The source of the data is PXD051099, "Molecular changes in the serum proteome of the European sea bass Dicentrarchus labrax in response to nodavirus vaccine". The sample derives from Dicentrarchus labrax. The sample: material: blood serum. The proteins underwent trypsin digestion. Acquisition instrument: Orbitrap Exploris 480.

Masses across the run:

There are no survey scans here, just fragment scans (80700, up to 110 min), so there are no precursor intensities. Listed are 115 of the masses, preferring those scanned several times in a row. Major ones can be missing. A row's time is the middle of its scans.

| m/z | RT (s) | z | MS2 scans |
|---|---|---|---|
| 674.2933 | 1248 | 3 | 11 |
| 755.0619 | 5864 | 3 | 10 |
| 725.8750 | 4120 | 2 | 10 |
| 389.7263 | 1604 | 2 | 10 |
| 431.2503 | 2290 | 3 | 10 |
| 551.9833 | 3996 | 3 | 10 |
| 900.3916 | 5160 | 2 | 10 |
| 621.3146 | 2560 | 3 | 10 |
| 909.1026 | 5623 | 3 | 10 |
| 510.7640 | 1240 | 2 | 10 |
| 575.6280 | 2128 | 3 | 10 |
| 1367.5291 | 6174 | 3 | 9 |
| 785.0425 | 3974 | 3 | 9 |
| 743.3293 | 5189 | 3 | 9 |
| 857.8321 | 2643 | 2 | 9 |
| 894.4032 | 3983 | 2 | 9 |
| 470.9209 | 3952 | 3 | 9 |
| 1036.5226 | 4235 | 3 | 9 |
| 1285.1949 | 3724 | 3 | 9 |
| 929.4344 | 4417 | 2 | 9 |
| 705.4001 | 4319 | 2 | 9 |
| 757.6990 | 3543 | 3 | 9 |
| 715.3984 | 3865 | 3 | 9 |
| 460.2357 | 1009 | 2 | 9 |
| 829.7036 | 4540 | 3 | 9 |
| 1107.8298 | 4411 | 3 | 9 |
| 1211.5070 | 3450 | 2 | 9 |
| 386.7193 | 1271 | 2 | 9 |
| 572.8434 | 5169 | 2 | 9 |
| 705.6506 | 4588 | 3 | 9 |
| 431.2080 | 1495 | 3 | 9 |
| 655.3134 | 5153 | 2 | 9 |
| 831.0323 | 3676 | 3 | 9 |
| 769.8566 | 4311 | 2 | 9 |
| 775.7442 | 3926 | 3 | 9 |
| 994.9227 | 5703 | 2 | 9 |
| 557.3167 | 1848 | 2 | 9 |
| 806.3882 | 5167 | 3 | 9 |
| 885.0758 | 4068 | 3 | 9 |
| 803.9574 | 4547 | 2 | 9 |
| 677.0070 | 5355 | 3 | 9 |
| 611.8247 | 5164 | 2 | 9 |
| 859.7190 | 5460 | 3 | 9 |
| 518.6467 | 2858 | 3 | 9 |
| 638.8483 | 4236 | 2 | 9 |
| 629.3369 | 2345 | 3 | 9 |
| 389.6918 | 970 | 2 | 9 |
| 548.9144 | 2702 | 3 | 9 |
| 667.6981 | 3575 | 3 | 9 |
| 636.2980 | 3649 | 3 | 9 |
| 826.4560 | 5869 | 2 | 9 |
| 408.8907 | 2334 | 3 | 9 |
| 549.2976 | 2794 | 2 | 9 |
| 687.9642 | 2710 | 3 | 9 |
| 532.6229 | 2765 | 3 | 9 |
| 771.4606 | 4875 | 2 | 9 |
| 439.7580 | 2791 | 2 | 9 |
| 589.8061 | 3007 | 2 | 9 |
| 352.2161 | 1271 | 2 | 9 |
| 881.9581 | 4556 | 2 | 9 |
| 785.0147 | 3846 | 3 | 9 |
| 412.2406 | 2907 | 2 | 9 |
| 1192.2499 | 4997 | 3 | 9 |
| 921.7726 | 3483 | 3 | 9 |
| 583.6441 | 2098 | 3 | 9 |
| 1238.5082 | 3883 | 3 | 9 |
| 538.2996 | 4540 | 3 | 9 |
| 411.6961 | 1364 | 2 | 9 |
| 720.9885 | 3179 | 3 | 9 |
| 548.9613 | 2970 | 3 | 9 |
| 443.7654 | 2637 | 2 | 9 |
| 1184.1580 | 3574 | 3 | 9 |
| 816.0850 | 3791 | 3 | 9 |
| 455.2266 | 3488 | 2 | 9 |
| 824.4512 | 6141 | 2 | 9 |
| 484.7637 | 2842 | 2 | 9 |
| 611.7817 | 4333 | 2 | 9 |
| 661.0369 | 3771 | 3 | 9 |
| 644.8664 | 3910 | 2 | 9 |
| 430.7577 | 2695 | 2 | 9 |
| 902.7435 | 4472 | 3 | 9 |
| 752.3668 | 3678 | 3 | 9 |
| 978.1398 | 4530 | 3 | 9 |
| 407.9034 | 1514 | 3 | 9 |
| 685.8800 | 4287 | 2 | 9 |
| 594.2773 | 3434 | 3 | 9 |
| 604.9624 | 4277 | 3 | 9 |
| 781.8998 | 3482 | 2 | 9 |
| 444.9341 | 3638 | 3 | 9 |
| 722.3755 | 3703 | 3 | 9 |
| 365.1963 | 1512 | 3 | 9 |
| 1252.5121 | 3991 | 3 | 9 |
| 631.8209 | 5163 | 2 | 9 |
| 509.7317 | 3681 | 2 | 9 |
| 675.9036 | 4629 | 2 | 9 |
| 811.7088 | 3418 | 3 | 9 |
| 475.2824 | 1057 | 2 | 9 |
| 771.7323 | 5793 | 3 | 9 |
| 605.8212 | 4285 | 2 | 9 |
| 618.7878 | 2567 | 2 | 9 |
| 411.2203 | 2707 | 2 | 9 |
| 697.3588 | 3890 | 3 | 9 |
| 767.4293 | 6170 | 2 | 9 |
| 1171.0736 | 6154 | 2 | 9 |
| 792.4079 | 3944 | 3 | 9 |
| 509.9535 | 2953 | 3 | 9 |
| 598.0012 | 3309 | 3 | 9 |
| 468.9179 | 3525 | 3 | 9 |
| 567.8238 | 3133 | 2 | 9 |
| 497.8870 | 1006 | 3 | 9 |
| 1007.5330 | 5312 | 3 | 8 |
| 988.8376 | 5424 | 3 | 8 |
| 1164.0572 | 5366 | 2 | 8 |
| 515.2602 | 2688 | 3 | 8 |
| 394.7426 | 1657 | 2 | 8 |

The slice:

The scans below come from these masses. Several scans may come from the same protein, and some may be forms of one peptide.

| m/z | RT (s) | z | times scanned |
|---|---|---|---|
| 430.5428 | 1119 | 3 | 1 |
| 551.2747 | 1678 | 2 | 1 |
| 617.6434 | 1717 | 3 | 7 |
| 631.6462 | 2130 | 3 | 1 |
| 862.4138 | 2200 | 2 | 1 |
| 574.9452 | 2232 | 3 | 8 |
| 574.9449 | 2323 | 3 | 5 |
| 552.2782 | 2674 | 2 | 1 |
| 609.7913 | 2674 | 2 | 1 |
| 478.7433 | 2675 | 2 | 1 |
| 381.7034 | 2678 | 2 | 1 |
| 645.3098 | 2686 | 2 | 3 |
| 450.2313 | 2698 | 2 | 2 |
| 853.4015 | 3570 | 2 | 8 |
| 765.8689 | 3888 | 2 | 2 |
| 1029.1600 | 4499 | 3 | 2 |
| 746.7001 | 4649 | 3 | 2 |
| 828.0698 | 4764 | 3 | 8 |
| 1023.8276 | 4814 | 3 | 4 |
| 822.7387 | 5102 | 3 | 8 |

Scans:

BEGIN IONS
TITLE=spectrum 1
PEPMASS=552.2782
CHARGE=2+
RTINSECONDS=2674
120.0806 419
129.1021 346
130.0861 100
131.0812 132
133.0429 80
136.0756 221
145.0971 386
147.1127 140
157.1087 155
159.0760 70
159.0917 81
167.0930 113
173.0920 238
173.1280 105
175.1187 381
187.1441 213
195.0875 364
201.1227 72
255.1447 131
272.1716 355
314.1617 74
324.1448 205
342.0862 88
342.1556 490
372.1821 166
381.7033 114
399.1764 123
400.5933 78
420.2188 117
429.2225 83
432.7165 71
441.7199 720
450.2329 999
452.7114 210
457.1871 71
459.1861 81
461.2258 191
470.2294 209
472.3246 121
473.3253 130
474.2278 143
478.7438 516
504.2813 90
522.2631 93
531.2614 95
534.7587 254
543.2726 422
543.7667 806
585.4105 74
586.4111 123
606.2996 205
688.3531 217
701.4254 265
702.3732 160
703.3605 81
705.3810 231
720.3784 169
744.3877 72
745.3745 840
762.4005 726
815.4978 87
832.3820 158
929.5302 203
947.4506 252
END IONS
Peptide call: FGHGGGYRPR
P(correct): 99%
Assigned peaks: imm(F) 120.08, imm(Y) 136.08, y1-H2O+ 157.11, int GH-CO 167.09, y1+ 175.12, int GH 195.09, y2-NH3+ 255.14, y2+ 272.17, a3+ 314.16, b3-H2O+ 324.14, b3+ 342.16, y7++ 381.70, b4+ 399.18, y8-NH3++ 441.72, y8++ 450.23, y9-NH3++ 470.23, y9++ 478.74, precursor-H2O++ 543.27, precursor-NH3++ 543.77, y6-NH3+ 688.35, y6+ 705.38, y7-NH3+ 745.37, y7+ 762.40, b8+ 832.38

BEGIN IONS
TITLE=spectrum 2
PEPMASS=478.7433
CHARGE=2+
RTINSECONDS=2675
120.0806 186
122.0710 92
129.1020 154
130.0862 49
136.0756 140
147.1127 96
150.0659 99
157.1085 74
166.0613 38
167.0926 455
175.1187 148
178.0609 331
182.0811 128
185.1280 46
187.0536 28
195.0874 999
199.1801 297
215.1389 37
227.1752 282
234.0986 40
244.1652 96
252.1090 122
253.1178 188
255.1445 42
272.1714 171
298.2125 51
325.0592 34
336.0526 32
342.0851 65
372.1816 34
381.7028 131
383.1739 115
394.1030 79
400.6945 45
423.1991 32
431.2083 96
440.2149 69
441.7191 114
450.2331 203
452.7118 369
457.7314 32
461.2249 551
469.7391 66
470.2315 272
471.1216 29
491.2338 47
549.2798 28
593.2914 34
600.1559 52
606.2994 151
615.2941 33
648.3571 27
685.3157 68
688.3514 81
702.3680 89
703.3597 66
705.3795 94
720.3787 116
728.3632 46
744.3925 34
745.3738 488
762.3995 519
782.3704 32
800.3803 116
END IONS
Relative to scan 1, the neutral mass is about 147.07 Da lighter. Shared peaks include scan 1's y1+, y2+, y6+, y7+, y7++ and y8++. Moved by the same mass: that scan's b3+ to 195.09 (b2+ here), b4+ to 252.11 (b3+ here), b8+ to 685.32 (b7+ here).
Peptide call: GHGGGYRPR
P(correct): 99%
Assigned peaks: imm(Y) 136.08, y1-H2O+ 157.11, a2+ 167.09, y1+ 175.12, b2+ 195.09, b3-H2O+ 234.10, b3+ 252.11, y2-NH3+ 255.14, y2+ 272.17, y7++ 381.70, b8-NH3++ 383.17, y8-NH3++ 441.72, y8++ 450.23, precursor-H2O++ 469.74, precursor-NH3++ 470.23, y5+ 648.36, b7+ 685.32, y6-NH3+ 688.35, y6+ 705.38, y7-NH3+ 745.37, y7+ 762.40, b8+ 782.37

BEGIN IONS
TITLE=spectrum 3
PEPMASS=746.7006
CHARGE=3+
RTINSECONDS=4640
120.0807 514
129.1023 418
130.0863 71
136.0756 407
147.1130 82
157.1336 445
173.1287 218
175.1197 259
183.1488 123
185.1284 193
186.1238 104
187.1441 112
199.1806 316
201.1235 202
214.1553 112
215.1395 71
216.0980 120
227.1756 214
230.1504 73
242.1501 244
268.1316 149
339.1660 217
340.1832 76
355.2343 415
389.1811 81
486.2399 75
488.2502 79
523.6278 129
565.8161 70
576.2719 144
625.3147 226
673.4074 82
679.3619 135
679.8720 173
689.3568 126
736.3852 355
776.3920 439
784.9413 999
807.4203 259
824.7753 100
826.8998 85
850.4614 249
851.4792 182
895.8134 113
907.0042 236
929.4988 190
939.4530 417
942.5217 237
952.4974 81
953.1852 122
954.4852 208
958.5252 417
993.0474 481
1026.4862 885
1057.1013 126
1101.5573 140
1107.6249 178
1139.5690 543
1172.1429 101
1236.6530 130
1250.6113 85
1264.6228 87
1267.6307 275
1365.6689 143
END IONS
Peptide call: AITTDDAGKTYFFAGPIYMR
P(correct): 90%
Assigned peaks: imm(F) 120.08, imm(Y) 136.08, a2+ 157.13, y1+ 175.12, b2+ 185.13, y5++ 340.18, y5+ 679.36, y6+ 736.39, y7+ 807.42, y8+ 954.49, y9+ 1101.56, y10+ 1264.62, y11+ 1365.67

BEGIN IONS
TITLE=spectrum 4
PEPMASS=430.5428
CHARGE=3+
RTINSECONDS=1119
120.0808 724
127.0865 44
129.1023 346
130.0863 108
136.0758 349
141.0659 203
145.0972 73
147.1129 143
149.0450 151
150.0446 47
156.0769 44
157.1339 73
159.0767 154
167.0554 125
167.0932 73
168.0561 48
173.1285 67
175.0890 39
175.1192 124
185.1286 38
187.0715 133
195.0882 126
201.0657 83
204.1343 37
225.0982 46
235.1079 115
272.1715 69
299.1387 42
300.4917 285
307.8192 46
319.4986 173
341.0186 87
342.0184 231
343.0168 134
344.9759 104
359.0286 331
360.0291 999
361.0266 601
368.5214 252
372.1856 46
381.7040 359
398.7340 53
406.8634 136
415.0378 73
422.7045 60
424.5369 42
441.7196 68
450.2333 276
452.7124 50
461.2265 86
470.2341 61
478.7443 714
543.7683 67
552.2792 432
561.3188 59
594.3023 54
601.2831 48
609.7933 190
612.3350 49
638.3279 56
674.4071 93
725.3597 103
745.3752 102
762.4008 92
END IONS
Against scan 1, the neutral mass is about 186.06 Da heavier. The peaks in common include that scan's y1+, y2+, y7+, y7++, y8++ and y9++.
Peptide call: ADFGHGGGYRPR
P(correct): 99%
Assigned peaks: imm(F) 120.08, imm(Y) 136.08, a2+ 159.08, y1+ 175.12, b2+ 187.07, y2+ 272.17, y9+++ 319.50, y10+++ 368.52, y7++ 381.70, y11+++ 406.86, precursor-H2O+++ 424.54, y8-NH3++ 441.72, y8++ 450.23, y9-NH3++ 470.23, y9++ 478.74, y10-NH3++ 543.77, y10++ 552.28, y11-NH3++ 601.28, y11++ 609.79, y7-NH3+ 745.38, y7+ 762.40

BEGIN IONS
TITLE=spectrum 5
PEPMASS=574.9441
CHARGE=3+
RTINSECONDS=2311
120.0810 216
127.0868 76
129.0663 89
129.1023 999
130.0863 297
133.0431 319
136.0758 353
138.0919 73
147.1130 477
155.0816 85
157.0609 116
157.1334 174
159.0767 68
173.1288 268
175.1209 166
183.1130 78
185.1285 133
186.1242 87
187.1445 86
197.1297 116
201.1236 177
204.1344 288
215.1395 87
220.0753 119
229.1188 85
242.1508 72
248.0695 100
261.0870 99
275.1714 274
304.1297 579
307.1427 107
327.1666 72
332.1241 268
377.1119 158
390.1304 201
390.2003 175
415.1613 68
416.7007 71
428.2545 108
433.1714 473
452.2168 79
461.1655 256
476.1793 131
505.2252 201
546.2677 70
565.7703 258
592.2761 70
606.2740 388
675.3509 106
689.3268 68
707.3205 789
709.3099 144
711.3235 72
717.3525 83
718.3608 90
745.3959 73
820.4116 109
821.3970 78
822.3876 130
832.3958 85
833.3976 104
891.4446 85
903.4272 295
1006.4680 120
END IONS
Peptide call: C[+57.0215]SEVKIDAITTDDAGK
P(correct): 99%
Assigned peaks: int AG 129.07, y1-H2O+ 129.10, y1-NH3+ 130.09, a1+ 133.04, y3++ 138.09, y1+ 147.11, int AI-CO 157.13, int AI 185.13, y2-H2O+ 186.12, int IT-CO 187.14, int IT-H2O 197.13, int EV-CO 201.12, y2+ 204.13, int IT 215.14, a2+ 220.08, int EV 229.12, b2+ 248.07, y3+ 275.17, b3+ 377.11, y4+ 390.20, b7++ 416.70, b8++ 452.22, b4+ 476.18, y5+ 505.23, y6+ 606.27, y7+ 707.32, b6+ 717.35, y8+ 820.41, b7+ 832.40, y9+ 891.44, b8+ 903.43, y10+ 1006.47

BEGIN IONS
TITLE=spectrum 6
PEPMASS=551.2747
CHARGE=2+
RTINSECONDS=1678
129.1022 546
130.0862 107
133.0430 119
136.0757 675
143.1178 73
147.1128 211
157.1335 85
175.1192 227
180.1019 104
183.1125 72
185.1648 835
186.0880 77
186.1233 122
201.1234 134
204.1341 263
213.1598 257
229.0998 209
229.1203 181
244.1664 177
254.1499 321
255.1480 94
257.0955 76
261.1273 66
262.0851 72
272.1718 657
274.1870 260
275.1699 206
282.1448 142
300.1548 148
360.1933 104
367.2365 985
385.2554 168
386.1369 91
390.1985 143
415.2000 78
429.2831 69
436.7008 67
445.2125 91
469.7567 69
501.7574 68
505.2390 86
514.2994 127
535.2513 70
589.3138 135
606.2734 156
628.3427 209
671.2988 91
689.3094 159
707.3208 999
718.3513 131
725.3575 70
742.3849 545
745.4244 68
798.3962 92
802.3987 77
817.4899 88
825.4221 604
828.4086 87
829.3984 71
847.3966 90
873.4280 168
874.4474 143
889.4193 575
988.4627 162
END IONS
Relative to scan 5, this peptide measures about 621.28 Da lighter. The peaks in common include scan 5's y1+, y2+, y3+, y4+ and y6+.
Peptide call: IDAIT[-18.0106]TDDAGK
P(correct): 85%
Close rivals: something else (15%)
Assigned peaks: y1-H2O+ 129.10, y1-NH3+ 130.09, y1+ 147.11, y2-H2O+ 186.12, a2+ 201.12, y2+ 204.13, b2+ 229.12, y3+ 275.17, b3-H2O+ 282.14, b3+ 300.15, y4+ 390.20, y6+ 606.27, y7-H2O+ 671.30, y7+ 689.31, y8+ 802.40, y9+ 873.43, y10+ 988.46

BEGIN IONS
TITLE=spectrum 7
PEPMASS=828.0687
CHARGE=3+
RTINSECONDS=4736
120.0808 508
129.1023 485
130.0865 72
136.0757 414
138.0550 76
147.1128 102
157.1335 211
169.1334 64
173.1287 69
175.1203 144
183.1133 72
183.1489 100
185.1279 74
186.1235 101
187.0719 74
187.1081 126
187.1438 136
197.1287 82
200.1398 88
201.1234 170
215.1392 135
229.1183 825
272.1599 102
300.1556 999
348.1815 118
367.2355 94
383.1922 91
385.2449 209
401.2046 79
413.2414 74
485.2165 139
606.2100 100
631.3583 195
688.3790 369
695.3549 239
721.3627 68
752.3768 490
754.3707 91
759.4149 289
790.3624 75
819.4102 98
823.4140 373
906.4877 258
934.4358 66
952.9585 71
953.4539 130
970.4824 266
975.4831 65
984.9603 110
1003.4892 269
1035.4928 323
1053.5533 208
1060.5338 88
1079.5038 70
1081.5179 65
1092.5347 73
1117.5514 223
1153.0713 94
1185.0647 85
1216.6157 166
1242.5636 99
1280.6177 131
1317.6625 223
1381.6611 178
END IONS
Peptide call: IDAITTDDAGKTYFFAGPIYM[+15.9949]R
P(correct): 99%
Assigned peaks: imm(F) 120.08, imm(Y) 136.08, int AI-CO 157.13, y1+ 175.12, int AI 185.13, int GK 186.12, int DA 187.07, int IT-CO 187.14, int IT-H2O 197.13, a2+ 201.12, int IT 215.14, b2+ 229.12, a3+ 272.16, b3+ 300.16, y5++ 348.18, a4+ 385.24, int DAIT 401.20, b4+ 413.24, y3+ 485.22, y5-CH4SO+ 631.36, y6-CH4SO+ 688.38, y5+ 695.35, y6+ 752.38, y7-CH4SO+ 759.41, y14++ 819.41, y7+ 823.41, y8-CH4SO+ 906.49, y16++ 934.44, y17-CH4SO++ 952.96, y8-NH3+ 953.45, y8+ 970.48, y17++ 984.96, y18-CH4SO++ 1003.49, y18++ 1035.49, y9-CH4SO+ 1053.55, y9+ 1117.55, y21++ 1185.06, y10-CH4SO+ 1216.62, y10+ 1280.62, y11-CH4SO+ 1317.66, y11+ 1381.66

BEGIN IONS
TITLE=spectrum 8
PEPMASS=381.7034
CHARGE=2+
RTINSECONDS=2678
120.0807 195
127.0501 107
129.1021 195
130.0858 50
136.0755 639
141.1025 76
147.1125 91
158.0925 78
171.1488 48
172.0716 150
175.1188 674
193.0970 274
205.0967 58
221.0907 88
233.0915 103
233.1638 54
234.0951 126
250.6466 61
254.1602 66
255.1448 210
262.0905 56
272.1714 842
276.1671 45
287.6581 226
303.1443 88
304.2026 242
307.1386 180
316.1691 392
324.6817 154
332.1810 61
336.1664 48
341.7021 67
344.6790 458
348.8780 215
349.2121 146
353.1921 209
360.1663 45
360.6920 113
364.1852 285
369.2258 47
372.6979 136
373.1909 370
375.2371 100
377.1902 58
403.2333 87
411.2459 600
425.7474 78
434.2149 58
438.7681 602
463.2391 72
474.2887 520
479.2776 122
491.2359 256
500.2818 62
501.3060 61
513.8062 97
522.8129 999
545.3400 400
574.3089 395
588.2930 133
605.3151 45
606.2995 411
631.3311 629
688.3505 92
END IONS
Compared with scan 2, the neutral mass is about 194.08 Da lighter. Recurring here: scan 2's y1+ and y2+. Shifted by that mass, divided by the ion's charge: that scan's b7+ to 491.24 (b5+ here), b8+ to 588.29 (b6+ here), y8++ to 353.19 (y6++ here).
Peptide call: GGGYRPR
P(correct): 98%
Assigned peaks: imm(Y) 136.08, y1-NH3+ 158.09, b3+ 172.07, y1+ 175.12, int GY-CO 193.10, int GY 221.09, y2-H2O+ 254.16, y2-NH3+ 255.14, y2+ 272.17, y4-NH3++ 287.66, y5-NH3++ 316.17, y5++ 324.68, y6-NH3++ 344.68, y6++ 353.19, precursor-H2O++ 372.70, precursor-NH3++ 373.19, int GYR 377.19, y3-NH3+ 411.25, int GGYR 434.21, a5+ 463.24, b5+ 491.24, y4-NH3+ 574.31, b6+ 588.29, y5-NH3+ 631.33, y6-NH3+ 688.35

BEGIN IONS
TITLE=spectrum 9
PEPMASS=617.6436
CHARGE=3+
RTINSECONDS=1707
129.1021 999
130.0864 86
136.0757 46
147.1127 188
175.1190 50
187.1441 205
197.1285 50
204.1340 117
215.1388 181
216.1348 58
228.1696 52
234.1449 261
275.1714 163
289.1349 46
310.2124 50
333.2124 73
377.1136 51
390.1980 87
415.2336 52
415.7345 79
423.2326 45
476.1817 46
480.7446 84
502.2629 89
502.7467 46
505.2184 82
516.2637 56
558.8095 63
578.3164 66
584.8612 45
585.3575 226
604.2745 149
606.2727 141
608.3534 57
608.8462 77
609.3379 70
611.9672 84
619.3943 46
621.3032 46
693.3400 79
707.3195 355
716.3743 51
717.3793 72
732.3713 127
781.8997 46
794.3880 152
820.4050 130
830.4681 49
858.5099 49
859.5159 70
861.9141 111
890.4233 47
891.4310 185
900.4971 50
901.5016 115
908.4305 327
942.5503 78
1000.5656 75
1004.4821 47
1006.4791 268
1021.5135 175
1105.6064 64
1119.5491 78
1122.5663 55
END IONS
Relative to scan 5, this peptide measures about 128.10 Da heavier. Recurring here: scan 5's y1+, y2+, y3+, y4+, y6+, y7+ and y8+. Moved by the same mass, divided by the ion's charge: that scan's b4+ to 604.27 (b5+ here), b7++ to 480.74 (b8++ here), b8++ to 516.26 (b9++ here).
Peptide call: KC[+57.0215]SEVKIDAITTDDAGK
P(correct): 99%
Assigned peaks: y1-H2O+ 129.10, y1-NH3+ 130.09, y1+ 147.11, y2+ 204.13, y3+ 275.17, b2+ 289.13, int C[+57.0215]SE 377.11, y4+ 390.20, b7++ 423.23, int C[+57.0215]SEV 476.18, b8++ 480.74, b9++ 516.26, b5+ 604.27, y6+ 606.27, precursor-NH3+++ 611.97, y7+ 707.32, b6+ 732.37, y15++ 781.90, y8+ 820.41, y16++ 861.91, y11+ 1119.55
Apparently also in the isolation window: KVM[+15.9949]GGINLAVSK (2+), giving b2+ 228.17, y2+ 234.14, y3+ 333.21, b7+ 716.37, y9+ 858.51, b9+ 900.50

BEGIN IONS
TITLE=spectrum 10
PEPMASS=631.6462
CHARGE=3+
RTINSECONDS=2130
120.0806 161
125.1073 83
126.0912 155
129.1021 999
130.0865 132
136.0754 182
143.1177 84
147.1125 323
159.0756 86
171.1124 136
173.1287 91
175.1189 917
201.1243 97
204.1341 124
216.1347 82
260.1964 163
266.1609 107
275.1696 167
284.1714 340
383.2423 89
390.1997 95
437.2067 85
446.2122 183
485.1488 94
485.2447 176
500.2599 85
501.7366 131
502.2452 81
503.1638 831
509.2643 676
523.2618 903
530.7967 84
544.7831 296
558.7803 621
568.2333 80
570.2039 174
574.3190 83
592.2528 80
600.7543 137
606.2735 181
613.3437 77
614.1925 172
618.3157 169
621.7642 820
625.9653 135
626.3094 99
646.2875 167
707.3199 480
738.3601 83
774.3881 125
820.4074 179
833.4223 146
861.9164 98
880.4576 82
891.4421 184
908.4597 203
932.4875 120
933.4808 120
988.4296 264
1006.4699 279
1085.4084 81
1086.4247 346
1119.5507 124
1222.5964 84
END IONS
Relative to scan 9, the neutral mass is about 42.01 Da heavier. Shared peaks include that scan's y2+, y3+, y4+, y6+, y7+, y8+, y11+ and y16++. Moved by the same mass: scan 9's b5+ to 646.29, b6+ to 774.39.
Peptide call: [+42.0106]-KC[+57.0215]SEVKIDAITTDDAGK
P(correct): 90%
Assigned peaks: y1-H2O+ 129.10, y1-NH3+ 130.09, a1+ 143.12, y1+ 147.11, b1+ 171.11, y2+ 204.13, y3+ 275.17, y4+ 390.20, y6+ 606.27, precursor-NH3+++ 625.97, b5+ 646.29, y7+ 707.32, b6+ 774.39, y8+ 820.41, y16++ 861.92, y9+ 891.44, y10+ 1006.47, y11+ 1119.55

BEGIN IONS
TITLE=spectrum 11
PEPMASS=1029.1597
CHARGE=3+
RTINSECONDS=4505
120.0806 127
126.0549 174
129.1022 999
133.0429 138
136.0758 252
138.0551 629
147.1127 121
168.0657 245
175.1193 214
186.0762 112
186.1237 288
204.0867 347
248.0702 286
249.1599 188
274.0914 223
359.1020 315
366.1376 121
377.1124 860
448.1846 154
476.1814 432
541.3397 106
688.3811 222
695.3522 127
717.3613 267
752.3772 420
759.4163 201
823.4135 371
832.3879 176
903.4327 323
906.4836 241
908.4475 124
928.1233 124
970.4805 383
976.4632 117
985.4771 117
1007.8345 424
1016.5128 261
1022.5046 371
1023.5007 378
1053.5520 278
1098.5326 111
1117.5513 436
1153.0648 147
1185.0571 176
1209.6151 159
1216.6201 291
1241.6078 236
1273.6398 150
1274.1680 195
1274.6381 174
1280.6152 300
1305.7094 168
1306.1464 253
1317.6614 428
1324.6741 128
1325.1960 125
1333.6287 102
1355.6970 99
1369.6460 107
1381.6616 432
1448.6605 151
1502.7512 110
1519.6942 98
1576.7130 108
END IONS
Relative to scan 7, this peptide measures about 603.27 Da heavier. Shared peaks include that scan's y1+, y5+, y6+, y7+, y8+, y10+, y11+ and y21++. Shifted by that mass: that scan's b2+ to 832.39 (b7+ here), b3+ to 903.43 (b8+ here), b4+ to 1016.51 (b9+ here).
Peptide call: C[+57.0215]SEVKIDAITTDDAGKTYFFAGPIYM[+15.9949]R
P(correct): 99%
Assigned peaks: imm(F) 120.08, a1+ 133.04, imm(Y) 136.08, y1+ 175.12, int GK 186.12, b2+ 248.07, b3-H2O+ 359.10, b3+ 377.11, a4+ 448.18, b4+ 476.18, y6-CH4SO+ 688.38, y5+ 695.35, b6+ 717.36, y6+ 752.38, y7-CH4SO+ 759.42, y7+ 823.41, b7+ 832.39, b8+ 903.43, y8-CH4SO+ 906.48, y8+ 970.48, precursor-CH4SO+++ 1007.83, b9+ 1016.51, y9-CH4SO+ 1053.55, b10+ 1117.55, y21-CH4SO++ 1153.06, y21++ 1185.06, y10-CH4SO+ 1216.62, y22++ 1241.61, y10+ 1280.62, y11-CH4SO+ 1317.66, b12+ 1333.63, y11+ 1381.66, b13+ 1448.66, b14+ 1519.69, b15+ 1576.71

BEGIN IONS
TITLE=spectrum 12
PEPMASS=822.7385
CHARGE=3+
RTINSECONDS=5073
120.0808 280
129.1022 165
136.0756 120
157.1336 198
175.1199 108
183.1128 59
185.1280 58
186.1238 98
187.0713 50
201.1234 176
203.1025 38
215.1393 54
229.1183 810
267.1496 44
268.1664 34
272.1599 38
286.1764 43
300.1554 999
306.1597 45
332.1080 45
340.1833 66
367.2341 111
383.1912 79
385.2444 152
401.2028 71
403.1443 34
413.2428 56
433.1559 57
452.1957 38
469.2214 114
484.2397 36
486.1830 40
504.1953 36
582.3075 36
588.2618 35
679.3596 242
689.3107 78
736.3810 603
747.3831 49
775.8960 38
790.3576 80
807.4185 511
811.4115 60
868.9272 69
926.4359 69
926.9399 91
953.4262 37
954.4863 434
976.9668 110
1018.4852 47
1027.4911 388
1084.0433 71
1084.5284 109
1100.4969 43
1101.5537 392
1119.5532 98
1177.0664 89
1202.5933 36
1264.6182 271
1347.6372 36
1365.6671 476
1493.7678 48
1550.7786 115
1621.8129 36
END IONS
Compared with scan 7, the neutral mass is about 15.99 Da lighter. The peaks in common include scan 7's b2+, b3+, b4+ and y1+. Shifted by that mass, divided by the ion's charge: scan 7's y3+ to 469.22, y5+ to 679.36, y5++ to 340.18, y6+ to 736.38, y7+ to 807.42.
Peptide call: IDAITTDDAGKTYFFAGPIYMR
P(correct): 99%
Assigned peaks: imm(F) 120.08, imm(Y) 136.08, int AI-CO 157.13, y1+ 175.12, int AI 185.13, int GK 186.12, int DA 187.07, a2+ 201.12, int TT 203.10, int IT 215.14, b2+ 229.12, int GPI 268.17, a3+ 272.16, int AIT 286.18, b3+ 300.16, y2+ 306.16, int TDD 332.11, y5++ 340.18, a4+ 385.24, int DAIT 401.20, int TDDA 403.14, b4+ 413.24, int TTDD 433.16, y3-NH3+ 452.20, y3+ 469.22, y4+ 582.31, y5+ 679.36, y6+ 736.38, y12++ 747.38, y13++ 775.90, y7+ 807.42, y14++ 811.41, y15++ 868.93, y16++ 926.44, y16++ isotope 926.94, y8+ 954.49, y17++ 976.97, y18-H2O++ 1018.49, y18++ 1027.49, y19++ 1084.04, b11-NH3+ 1084.53, b11+ 1101.55, y20++ 1119.55, y21++ 1177.07, b12+ 1202.59, y10+ 1264.62, b13-H2O+ 1347.64, b13+ 1365.67, y12+ 1493.77, y13+ 1550.78, y14+ 1621.81

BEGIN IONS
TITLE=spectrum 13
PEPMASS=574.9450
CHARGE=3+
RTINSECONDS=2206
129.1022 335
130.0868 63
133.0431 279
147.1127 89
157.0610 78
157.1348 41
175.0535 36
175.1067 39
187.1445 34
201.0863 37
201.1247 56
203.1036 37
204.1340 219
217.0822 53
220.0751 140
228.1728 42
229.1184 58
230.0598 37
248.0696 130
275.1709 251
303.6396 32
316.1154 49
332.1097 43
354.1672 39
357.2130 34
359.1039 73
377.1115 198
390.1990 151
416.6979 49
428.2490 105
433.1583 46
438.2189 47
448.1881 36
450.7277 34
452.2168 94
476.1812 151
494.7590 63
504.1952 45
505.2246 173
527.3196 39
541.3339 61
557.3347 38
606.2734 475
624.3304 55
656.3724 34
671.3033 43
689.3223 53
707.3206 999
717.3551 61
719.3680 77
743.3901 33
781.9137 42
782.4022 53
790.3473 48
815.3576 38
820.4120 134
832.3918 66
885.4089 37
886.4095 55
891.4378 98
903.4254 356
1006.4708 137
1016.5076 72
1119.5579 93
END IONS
The same precursor as scan 5, but 2 min earlier. Recurring here: that scan's y3+, y4+, y5+, y6+, y7+, y8+, y9+ and y10+.
Peptide call: C[+57.0215]SEVKIDAITTDDAGK
P(correct): 99%
Assigned peaks: y1-H2O+ 129.10, y1-NH3+ 130.09, a1+ 133.04, y1+ 147.11, int TT-CO 175.11, int EV-CO 201.12, int TT 203.10, y2+ 204.13, int SE 217.08, a2+ 220.08, int VK 228.17, int EV 229.12, b2-H2O+ 230.06, b2+ 248.07, y3+ 275.17, y6++ 303.64, int TDD 332.11, y7++ 354.17, int EVK 357.21, b3-H2O+ 359.10, b3+ 377.11, y4+ 390.20, b7++ 416.70, int KIDA 428.25, int TTDD 433.16, a4+ 448.19, b8++ 452.22, b4+ 476.18, y5+ 505.22, y6+ 606.27, y12++ 624.33, y7+ 707.32, b6+ 717.36, b7-NH3+ 815.36, y8+ 820.41, b7+ 832.39, b8-H2O+ 885.41, b8-NH3+ 886.41, y9+ 891.44, b8+ 903.43, y10+ 1006.47, b9+ 1016.51, y11+ 1119.56

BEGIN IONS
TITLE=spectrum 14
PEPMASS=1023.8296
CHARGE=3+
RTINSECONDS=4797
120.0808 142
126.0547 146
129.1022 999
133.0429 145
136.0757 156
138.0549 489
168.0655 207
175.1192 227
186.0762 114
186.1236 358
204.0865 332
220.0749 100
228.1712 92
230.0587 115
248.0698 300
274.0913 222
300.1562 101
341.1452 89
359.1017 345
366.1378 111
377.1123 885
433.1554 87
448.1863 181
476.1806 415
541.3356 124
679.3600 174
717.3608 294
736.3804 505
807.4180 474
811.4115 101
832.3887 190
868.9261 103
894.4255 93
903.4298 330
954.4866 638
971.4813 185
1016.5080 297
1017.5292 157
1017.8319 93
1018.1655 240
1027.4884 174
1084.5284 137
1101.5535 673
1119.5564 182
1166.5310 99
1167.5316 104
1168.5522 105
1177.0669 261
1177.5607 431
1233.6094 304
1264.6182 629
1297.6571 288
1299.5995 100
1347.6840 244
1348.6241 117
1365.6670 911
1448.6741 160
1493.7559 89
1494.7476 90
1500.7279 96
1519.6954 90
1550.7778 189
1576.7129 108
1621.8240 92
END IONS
Relative to scan 11, this peptide measures about 15.99 Da lighter. The peaks in common include that scan's b4+, b6+, b7+, b8+, b9+, b14+, b15+ and y1+. Moved by the same mass: that scan's y5+ to 679.36, y6+ to 736.38, y7+ to 807.42, y8+ to 954.49, y10+ to 1264.62.
Peptide call: C[+57.0215]SEVKIDAITTDDAGKTYFFAGPIYMR
P(correct): 99%
Assigned peaks: imm(F) 120.08, a1+ 133.04, imm(Y) 136.08, y1+ 175.12, int GK 186.12, a2+ 220.07, int VK 228.17, b2-H2O+ 230.06, b2+ 248.07, int IDA 300.16, b3-H2O+ 359.10, b3+ 377.11, int TTDD 433.16, a4+ 448.19, b4+ 476.18, y5+ 679.36, b6+ 717.36, y6+ 736.38, y7+ 807.42, y14++ 811.41, b7+ 832.39, y15++ 868.93, b17-H2O++ 894.43, b8+ 903.43, y8+ 954.49, b9+ 1016.51, precursor-H2O+++ 1017.83, precursor-H2O+++ isotope 1018.17, y18++ 1027.49, y9-NH3+ 1084.53, y9+ 1101.55, y20++ 1119.56, y21-NH3++ 1168.55, y21++ 1177.07, y21++ isotope 1177.56, y22++ 1233.61, y10+ 1264.62, y23++ 1297.66, y11+ 1365.67, y12+ 1493.76, y12+ isotope 1494.75, b14+ 1519.70, y13+ 1550.78, b15+ 1576.71, y14+ 1621.82

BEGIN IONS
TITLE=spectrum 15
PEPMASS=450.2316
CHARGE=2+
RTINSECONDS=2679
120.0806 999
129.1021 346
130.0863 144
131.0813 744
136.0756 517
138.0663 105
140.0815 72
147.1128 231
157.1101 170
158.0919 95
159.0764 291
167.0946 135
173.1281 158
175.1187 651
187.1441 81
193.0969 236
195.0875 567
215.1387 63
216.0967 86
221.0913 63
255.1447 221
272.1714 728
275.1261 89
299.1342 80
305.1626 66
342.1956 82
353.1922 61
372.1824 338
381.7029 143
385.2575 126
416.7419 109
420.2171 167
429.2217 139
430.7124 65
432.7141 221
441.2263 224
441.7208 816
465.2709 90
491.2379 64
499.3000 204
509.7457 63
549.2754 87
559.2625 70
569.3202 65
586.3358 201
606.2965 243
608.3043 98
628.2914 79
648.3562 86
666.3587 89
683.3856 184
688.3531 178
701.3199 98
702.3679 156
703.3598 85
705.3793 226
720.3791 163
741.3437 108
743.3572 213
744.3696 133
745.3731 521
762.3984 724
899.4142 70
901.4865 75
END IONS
Relative to scan 2, this peptide measures about 57.02 Da lighter. Recurring here: that scan's y1+, y2+, y5+, y6+, y7+ and y7++. Shifted by that mass: that scan's b3+ to 195.09 (b2+ here), b7+ to 628.29 (b6+ here).
Peptide call: HGGGYRPR
P(correct): 98%
Assigned peaks: imm(Y) 136.08, y1-NH3+ 158.09, a2+ 167.09, y1+ 175.12, int GY-CO 193.10, b2+ 195.09, int GY 221.09, y2-NH3+ 255.14, y2+ 272.17, y6++ 353.19, y7++ 381.70, precursor-H2O++ 441.23, precursor-NH3++ 441.72, b6+ 628.29, y5+ 648.36, y6-NH3+ 688.35, y6+ 705.38, y7-NH3+ 745.37, y7+ 762.40

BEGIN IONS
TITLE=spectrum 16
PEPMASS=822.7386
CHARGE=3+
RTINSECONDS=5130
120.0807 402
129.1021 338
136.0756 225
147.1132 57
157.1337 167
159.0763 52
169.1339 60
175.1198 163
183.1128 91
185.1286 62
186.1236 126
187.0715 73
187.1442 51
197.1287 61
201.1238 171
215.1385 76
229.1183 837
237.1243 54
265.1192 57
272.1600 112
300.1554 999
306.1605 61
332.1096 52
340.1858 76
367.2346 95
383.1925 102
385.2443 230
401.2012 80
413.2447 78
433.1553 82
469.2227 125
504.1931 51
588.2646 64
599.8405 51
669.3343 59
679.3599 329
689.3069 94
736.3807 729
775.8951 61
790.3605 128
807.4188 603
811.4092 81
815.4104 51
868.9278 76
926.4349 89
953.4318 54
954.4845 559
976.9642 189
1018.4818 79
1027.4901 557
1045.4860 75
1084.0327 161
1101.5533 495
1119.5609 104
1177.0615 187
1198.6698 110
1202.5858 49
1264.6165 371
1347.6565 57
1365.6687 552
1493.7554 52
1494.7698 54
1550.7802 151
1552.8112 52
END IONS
Same precursor as scan 12. The peaks in common include scan 12's y14++, y15++, y16++, y17++, y18++, y19++, y20++ and y21++.
Peptide call: IDAITTDDAGKTYFFAGPIYMR
P(correct): 99%
Assigned peaks: imm(F) 120.08, imm(Y) 136.08, int AI-CO 157.13, int DA-CO 159.08, y1+ 175.12, int AI 185.13, int GK 186.12, int DA 187.07, int IT-CO 187.14, int IT-H2O 197.13, a2+ 201.12, int IT 215.14, b2+ 229.12, int TY-CO 237.12, int TY 265.12, a3+ 272.16, b3+ 300.16, y2+ 306.16, int TDD 332.11, y5++ 340.19, a4+ 385.24, int DAIT 401.20, b4+ 413.24, int TTDD 433.16, y3+ 469.22, y5+ 679.36, y6+ 736.38, y13++ 775.90, y7+ 807.42, y14++ 811.41, y15++ 868.93, y16++ 926.43, y8+ 954.48, y17++ 976.96, y18-H2O++ 1018.48, y18++ 1027.49, y19++ 1084.03, b11+ 1101.55, y20++ 1119.56, y21++ 1177.06, b12+ 1202.59, y10+ 1264.62, b13-H2O+ 1347.66, b13+ 1365.67, y12+ 1493.76, y12+ isotope 1494.77, y13+ 1550.78

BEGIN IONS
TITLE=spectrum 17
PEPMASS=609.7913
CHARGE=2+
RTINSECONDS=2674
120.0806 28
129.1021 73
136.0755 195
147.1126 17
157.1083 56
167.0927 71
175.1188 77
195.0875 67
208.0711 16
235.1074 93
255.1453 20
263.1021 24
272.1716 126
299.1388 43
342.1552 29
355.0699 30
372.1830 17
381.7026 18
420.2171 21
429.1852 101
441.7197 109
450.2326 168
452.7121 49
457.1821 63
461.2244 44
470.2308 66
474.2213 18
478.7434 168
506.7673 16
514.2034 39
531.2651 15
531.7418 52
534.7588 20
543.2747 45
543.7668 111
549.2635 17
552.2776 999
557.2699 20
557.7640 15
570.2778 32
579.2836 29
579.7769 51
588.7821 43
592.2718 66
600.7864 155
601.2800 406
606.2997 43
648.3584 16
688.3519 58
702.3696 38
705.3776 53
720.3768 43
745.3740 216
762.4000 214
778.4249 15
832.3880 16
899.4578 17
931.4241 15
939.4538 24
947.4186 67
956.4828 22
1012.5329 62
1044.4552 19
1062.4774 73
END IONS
Against scan 4, this peptide measures about 71.04 Da lighter. Recurring here: scan 4's y1+, y2+, y7+, y7++, y8++, y9++ and y10++.
Peptide call: DFGHGGGYRPR
P(correct): 99%
Assigned peaks: imm(F) 120.08, imm(Y) 136.08, y1-H2O+ 157.11, int GH-CO 167.09, y1+ 175.12, int GH 195.09, a2+ 235.11, y2-NH3+ 255.15, b2+ 263.10, y2+ 272.17, int FGH 342.16, y7++ 381.70, a4+ 429.19, y8-NH3++ 441.72, y8++ 450.23, b4+ 457.18, y9-NH3++ 470.23, y9++ 478.74, b5+ 514.20, y10-NH3++ 543.77, y10++ 552.28, precursor-H2O++ 600.79, precursor-NH3++ 601.28, y5+ 648.36, y6-NH3+ 688.35, y6+ 705.38, y7-NH3+ 745.37, y7+ 762.40, y8+ 899.46, y9-NH3+ 939.45, b9+ 947.42, y9+ 956.48, b10+ 1044.46

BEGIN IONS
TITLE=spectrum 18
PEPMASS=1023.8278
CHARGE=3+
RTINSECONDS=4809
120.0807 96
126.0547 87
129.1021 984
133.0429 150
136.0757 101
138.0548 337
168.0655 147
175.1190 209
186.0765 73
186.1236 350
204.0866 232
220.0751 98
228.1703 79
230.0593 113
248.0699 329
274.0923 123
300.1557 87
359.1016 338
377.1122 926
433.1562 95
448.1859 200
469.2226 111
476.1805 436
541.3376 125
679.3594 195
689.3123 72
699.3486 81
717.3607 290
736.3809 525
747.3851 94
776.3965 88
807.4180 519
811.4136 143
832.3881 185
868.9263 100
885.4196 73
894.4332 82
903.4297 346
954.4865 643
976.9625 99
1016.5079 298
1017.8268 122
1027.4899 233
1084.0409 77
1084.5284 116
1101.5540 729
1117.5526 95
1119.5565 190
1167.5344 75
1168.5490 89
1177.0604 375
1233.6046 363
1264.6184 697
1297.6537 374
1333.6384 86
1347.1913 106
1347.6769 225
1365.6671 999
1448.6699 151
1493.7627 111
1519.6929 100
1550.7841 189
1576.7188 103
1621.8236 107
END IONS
The same precursor as scan 14 and at about the same time. Recurring here: scan 14's y14+, y14++, y15++, y18++, y20++, y21++, y22++ and y23++.
Peptide call: C[+57.0215]SEVKIDAITTDDAGKTYFFAGPIYMR
P(correct): 99%
Assigned peaks: imm(F) 120.08, a1+ 133.04, imm(Y) 136.08, y1+ 175.12, int GK 186.12, a2+ 220.08, int VK 228.17, b2-H2O+ 230.06, b2+ 248.07, int IDA 300.16, b3-H2O+ 359.10, b3+ 377.11, int TTDD 433.16, a4+ 448.19, y3+ 469.22, b4+ 476.18, y5+ 679.36, b6-H2O+ 699.35, b6+ 717.36, y6+ 736.38, y12++ 747.39, y7+ 807.42, y14++ 811.41, b7+ 832.39, y15++ 868.93, b8-H2O+ 885.42, b17-H2O++ 894.43, b8+ 903.43, y8+ 954.49, y17++ 976.96, b9+ 1016.51, precursor-H2O+++ 1017.83, y18++ 1027.49, y9-NH3+ 1084.53, y9+ 1101.55, b10+ 1117.55, y20++ 1119.56, y21-NH3++ 1168.55, y21++ 1177.06, y22++ 1233.60, y10+ 1264.62, y23++ 1297.65, b12+ 1333.64, y24++ 1347.19, y11+ 1365.67, b13+ 1448.67, y12+ 1493.76, b14+ 1519.69, y13+ 1550.78, b15+ 1576.72, y14+ 1621.82

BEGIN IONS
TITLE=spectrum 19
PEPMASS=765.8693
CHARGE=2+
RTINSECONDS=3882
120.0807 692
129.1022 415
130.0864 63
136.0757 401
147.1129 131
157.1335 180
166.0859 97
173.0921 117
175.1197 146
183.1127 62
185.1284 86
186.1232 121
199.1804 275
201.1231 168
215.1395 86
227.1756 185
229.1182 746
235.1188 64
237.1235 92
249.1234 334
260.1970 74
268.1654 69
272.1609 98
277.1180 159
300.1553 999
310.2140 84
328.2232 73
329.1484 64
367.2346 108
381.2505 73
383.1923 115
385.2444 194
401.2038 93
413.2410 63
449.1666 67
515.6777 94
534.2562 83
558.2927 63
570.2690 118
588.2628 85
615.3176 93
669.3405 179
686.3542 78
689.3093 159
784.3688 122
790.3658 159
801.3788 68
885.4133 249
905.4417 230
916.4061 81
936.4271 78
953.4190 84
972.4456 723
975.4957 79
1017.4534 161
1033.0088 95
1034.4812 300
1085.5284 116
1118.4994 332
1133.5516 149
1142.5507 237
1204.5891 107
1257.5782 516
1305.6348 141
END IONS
Against scan 12, the neutral mass is about 935.47 Da lighter. The peaks in common include scan 12's b2+, b3+ and b4+. Moved by the same mass: that scan's y10+ to 329.15 (y2+ here), y12+ to 558.29 (y4+ here), y13+ to 615.32 (y5+ here), y14+ to 686.35 (y6+ here).
Peptide call: IDAITTDDAGKTYF
P(correct): 99%
Assigned peaks: imm(F) 120.08, imm(Y) 136.08, y1+ 166.09, a2+ 201.12, b2+ 229.12, a3+ 272.16, b3+ 300.16, y2+ 329.15, a4+ 385.24, int DAIT 401.20, b4+ 413.24, y4+ 558.29, y5+ 615.32, y6+ 686.35, y7+ 801.38, y8+ 916.41, y9+ 1017.45, y10+ 1118.50

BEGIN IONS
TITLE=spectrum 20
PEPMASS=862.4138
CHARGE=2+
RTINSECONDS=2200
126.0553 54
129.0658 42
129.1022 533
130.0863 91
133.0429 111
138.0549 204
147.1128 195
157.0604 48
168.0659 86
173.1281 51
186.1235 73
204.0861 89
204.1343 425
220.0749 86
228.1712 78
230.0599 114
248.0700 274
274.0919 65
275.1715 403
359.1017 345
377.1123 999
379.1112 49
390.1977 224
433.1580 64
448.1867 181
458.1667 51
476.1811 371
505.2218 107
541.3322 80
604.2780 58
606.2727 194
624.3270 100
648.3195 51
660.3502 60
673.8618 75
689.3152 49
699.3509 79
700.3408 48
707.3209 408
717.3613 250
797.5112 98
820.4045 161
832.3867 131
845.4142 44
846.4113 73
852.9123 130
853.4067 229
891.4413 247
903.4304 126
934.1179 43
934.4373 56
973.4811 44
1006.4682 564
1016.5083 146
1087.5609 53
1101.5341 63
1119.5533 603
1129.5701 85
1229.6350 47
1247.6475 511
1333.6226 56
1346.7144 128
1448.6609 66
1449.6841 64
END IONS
Peptide call: C[+57.0215]SEVKIDAITTDDAGK with an M+1 precursor
P(correct): 99%
Assigned peaks: int AG 129.07, y1-H2O+ 129.10, y1-NH3+ 130.09, a1+ 133.04, y1+ 147.11, y2-H2O+ 186.12, y2+ 204.13, a2+ 220.07, int VK 228.17, b2-H2O+ 230.06, b2+ 248.07, y3+ 275.17, b3-H2O+ 359.10, b3+ 377.11, y4+ 390.20, int TTDD 433.16, a4+ 448.19, b4-H2O+ 458.17, b4+ 476.18, y5+ 505.22, b5+ 604.28, y6+ 606.27, y12++ 624.33, y13++ 673.86, y7-H2O+ 689.32, b6-H2O+ 699.35, y7+ 707.32, b6+ 717.36, y8+ 820.40, b7+ 832.39, precursor-H2O++ 852.91, precursor-NH3++ 853.41, y9+ 891.44, b8+ 903.43, y10+ 1006.47, b9+ 1016.51, y11-H2O+ 1101.53, y11+ 1119.55, y12-H2O+ 1229.64, y12+ 1247.65, b12+ 1333.62, y13+ 1346.71, b13+ 1448.66

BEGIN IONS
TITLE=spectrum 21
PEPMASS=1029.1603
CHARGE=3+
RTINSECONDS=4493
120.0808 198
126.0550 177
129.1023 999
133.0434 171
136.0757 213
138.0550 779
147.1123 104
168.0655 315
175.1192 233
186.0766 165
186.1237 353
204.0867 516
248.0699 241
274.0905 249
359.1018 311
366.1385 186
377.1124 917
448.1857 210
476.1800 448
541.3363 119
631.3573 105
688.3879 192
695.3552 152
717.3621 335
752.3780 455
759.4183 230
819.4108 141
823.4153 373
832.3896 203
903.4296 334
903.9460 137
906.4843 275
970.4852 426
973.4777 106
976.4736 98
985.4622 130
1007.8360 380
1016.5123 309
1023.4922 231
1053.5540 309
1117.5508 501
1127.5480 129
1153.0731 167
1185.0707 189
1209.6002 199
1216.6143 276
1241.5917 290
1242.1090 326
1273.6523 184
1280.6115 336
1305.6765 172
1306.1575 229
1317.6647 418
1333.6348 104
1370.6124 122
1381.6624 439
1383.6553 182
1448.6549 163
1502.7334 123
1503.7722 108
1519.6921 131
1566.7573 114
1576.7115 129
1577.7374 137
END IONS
Same precursor as scan 11 and at about the same time. The peaks in common include scan 11's y5+, y6+, y7+, y8+, y10+, y11+, y21++ and y22++.
Peptide call: C[+57.0215]SEVKIDAITTDDAGKTYFFAGPIYM[+15.9949]R
P(correct): 99%
Assigned peaks: imm(F) 120.08, a1+ 133.04, imm(Y) 136.08, y1+ 175.12, int GK 186.12, b2+ 248.07, b3-H2O+ 359.10, b3+ 377.11, a4+ 448.19, b4+ 476.18, y5-CH4SO+ 631.36, y5+ 695.36, b6+ 717.36, y6+ 752.38, y7-CH4SO+ 759.42, y14++ 819.41, y7+ 823.42, b7+ 832.39, b8+ 903.43, y8-CH4SO+ 906.48, y8+ 970.49, b9+ 1016.51, precursor-NH3+++ 1023.49, y9-CH4SO+ 1053.55, b10+ 1117.55, y20++ 1127.55, y21++ 1185.07, y22-CH4SO++ 1209.60, y10-CH4SO+ 1216.61, y22++ 1241.59, y10+ 1280.61, y11-CH4SO+ 1317.66, b12+ 1333.63, y11+ 1381.66, b13+ 1448.65, b14+ 1519.69, y13+ 1566.76, b15+ 1576.71

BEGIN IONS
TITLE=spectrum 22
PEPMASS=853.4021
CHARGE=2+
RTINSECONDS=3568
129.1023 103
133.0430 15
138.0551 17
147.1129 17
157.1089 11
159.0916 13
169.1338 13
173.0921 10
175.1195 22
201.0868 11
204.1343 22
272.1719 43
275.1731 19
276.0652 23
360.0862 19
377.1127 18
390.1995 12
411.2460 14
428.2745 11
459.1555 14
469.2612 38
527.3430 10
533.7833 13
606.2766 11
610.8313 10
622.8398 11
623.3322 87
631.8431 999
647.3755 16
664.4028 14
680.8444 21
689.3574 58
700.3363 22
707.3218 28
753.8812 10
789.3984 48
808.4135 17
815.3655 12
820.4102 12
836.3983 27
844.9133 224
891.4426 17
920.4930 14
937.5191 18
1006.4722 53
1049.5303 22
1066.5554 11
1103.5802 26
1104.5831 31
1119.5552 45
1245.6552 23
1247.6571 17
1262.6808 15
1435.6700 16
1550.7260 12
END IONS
Peptide call: C[+39.9949]SEVKIDAITTDDAGK
P(correct): 40%
Close rivals: something else (60%)
Assigned peaks: y1-H2O+ 129.10, y1+ 147.11, y2+ 204.13, y3+ 275.17, b3+ 360.09, y4+ 390.20, b4+ 459.16, y6+ 606.28, b6+ 700.34, y7+ 707.32, b7+ 815.37, y8+ 820.41, y9+ 891.44, y10+ 1006.47, y11+ 1119.56, y12+ 1247.66

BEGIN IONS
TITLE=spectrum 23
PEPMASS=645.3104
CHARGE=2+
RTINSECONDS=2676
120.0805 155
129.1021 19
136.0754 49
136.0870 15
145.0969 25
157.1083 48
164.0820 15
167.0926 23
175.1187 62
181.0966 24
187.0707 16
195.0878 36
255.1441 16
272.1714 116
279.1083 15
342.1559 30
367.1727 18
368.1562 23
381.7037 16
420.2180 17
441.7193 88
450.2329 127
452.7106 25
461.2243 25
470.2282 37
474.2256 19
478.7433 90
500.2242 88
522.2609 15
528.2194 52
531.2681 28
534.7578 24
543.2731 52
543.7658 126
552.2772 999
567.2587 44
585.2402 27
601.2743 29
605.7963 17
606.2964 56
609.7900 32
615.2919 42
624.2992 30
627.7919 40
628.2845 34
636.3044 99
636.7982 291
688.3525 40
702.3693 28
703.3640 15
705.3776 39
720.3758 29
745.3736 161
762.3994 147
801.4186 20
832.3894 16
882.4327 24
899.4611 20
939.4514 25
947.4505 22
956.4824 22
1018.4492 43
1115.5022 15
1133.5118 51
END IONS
The same neutral mass as scan 4, at another charge, but 26 min later. Shared peaks include that scan's y1+, y2+, y7+, y7++, y8++, y9++, y10++ and y11++.
Peptide call: ADFGHGGGYRPR
P(correct): 99%
Assigned peaks: imm(F) 120.08, imm(Y) 136.08, y1-H2O+ 157.11, int GH-CO 167.09, y1+ 175.12, b2+ 187.07, int GH 195.09, y2-NH3+ 255.14, y2+ 272.17, int FGH 342.16, y7++ 381.70, y8-NH3++ 441.72, y8++ 450.23, y9-NH3++ 470.23, y9++ 478.74, a5+ 500.22, b5+ 528.22, y10-NH3++ 543.77, y10++ 552.28, b6+ 585.24, y11-NH3++ 601.27, y11++ 609.79, precursor-H2O++ 636.30, precursor-NH3++ 636.80, y6-NH3+ 688.35, y6+ 705.38, y7-NH3+ 745.37, y7+ 762.40, y8-NH3+ 882.43, y8+ 899.46, y9-NH3+ 939.45, y9+ 956.48, b10+ 1018.45, b11+ 1115.50

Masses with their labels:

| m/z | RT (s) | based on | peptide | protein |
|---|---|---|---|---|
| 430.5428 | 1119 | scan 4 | ADFGHGGGYRPR | hpxb |
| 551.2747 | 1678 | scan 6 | IDAIT[-18.0106]TDDAGK | hpxb |
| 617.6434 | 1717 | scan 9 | KC[+57.0215]SEVKIDAITTDDAGK | hpxb |
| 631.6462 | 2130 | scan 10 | [+42.0106]-KC[+57.0215]SEVKIDAITTDDAGK | hpxb |
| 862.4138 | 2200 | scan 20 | C[+57.0215]SEVKIDAITTDDAGK with an M+1 precursor | hpxb |
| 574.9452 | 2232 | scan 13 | C[+57.0215]SEVKIDAITTDDAGK | hpxb |
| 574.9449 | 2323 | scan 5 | C[+57.0215]SEVKIDAITTDDAGK | hpxb |
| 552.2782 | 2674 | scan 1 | FGHGGGYRPR | hpxb |
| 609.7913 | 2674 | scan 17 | DFGHGGGYRPR | hpxb |
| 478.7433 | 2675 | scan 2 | GHGGGYRPR | hpxb |
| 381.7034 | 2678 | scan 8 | GGGYRPR | hpxb |
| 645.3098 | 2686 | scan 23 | ADFGHGGGYRPR | hpxb |
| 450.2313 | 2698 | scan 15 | HGGGYRPR | hpxb |
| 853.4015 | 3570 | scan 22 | C[+39.9949]SEVKIDAITTDDAGK (only a guess) | hpxb, if the peptide is right |
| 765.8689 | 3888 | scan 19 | IDAITTDDAGKTYF | hpxb |
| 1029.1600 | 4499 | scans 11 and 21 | C[+57.0215]SEVKIDAITTDDAGKTYFFAGPIYM[+15.9949]R | hpxb |
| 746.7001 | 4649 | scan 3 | AITTDDAGKTYFFAGPIYMR | hpxb |
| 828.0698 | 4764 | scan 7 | IDAITTDDAGKTYFFAGPIYM[+15.9949]R | hpxb |
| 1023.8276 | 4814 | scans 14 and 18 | C[+57.0215]SEVKIDAITTDDAGKTYFFAGPIYMR | hpxb |
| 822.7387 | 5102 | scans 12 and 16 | IDAITTDDAGKTYFFAGPIYMR | hpxb |

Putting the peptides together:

- Scans 1, 2, 3, 4, 5, 6, 7, 8, 9, 10, 11, 12, 13, 14, 15, 16, 17, 18, 19, 20, 21 and 23: 13 peptides of Hemopexin (hpxb, A0A8C4HWD1). These scans cover residues 248-287 of its 449 residues. Scan 22 may belong here too.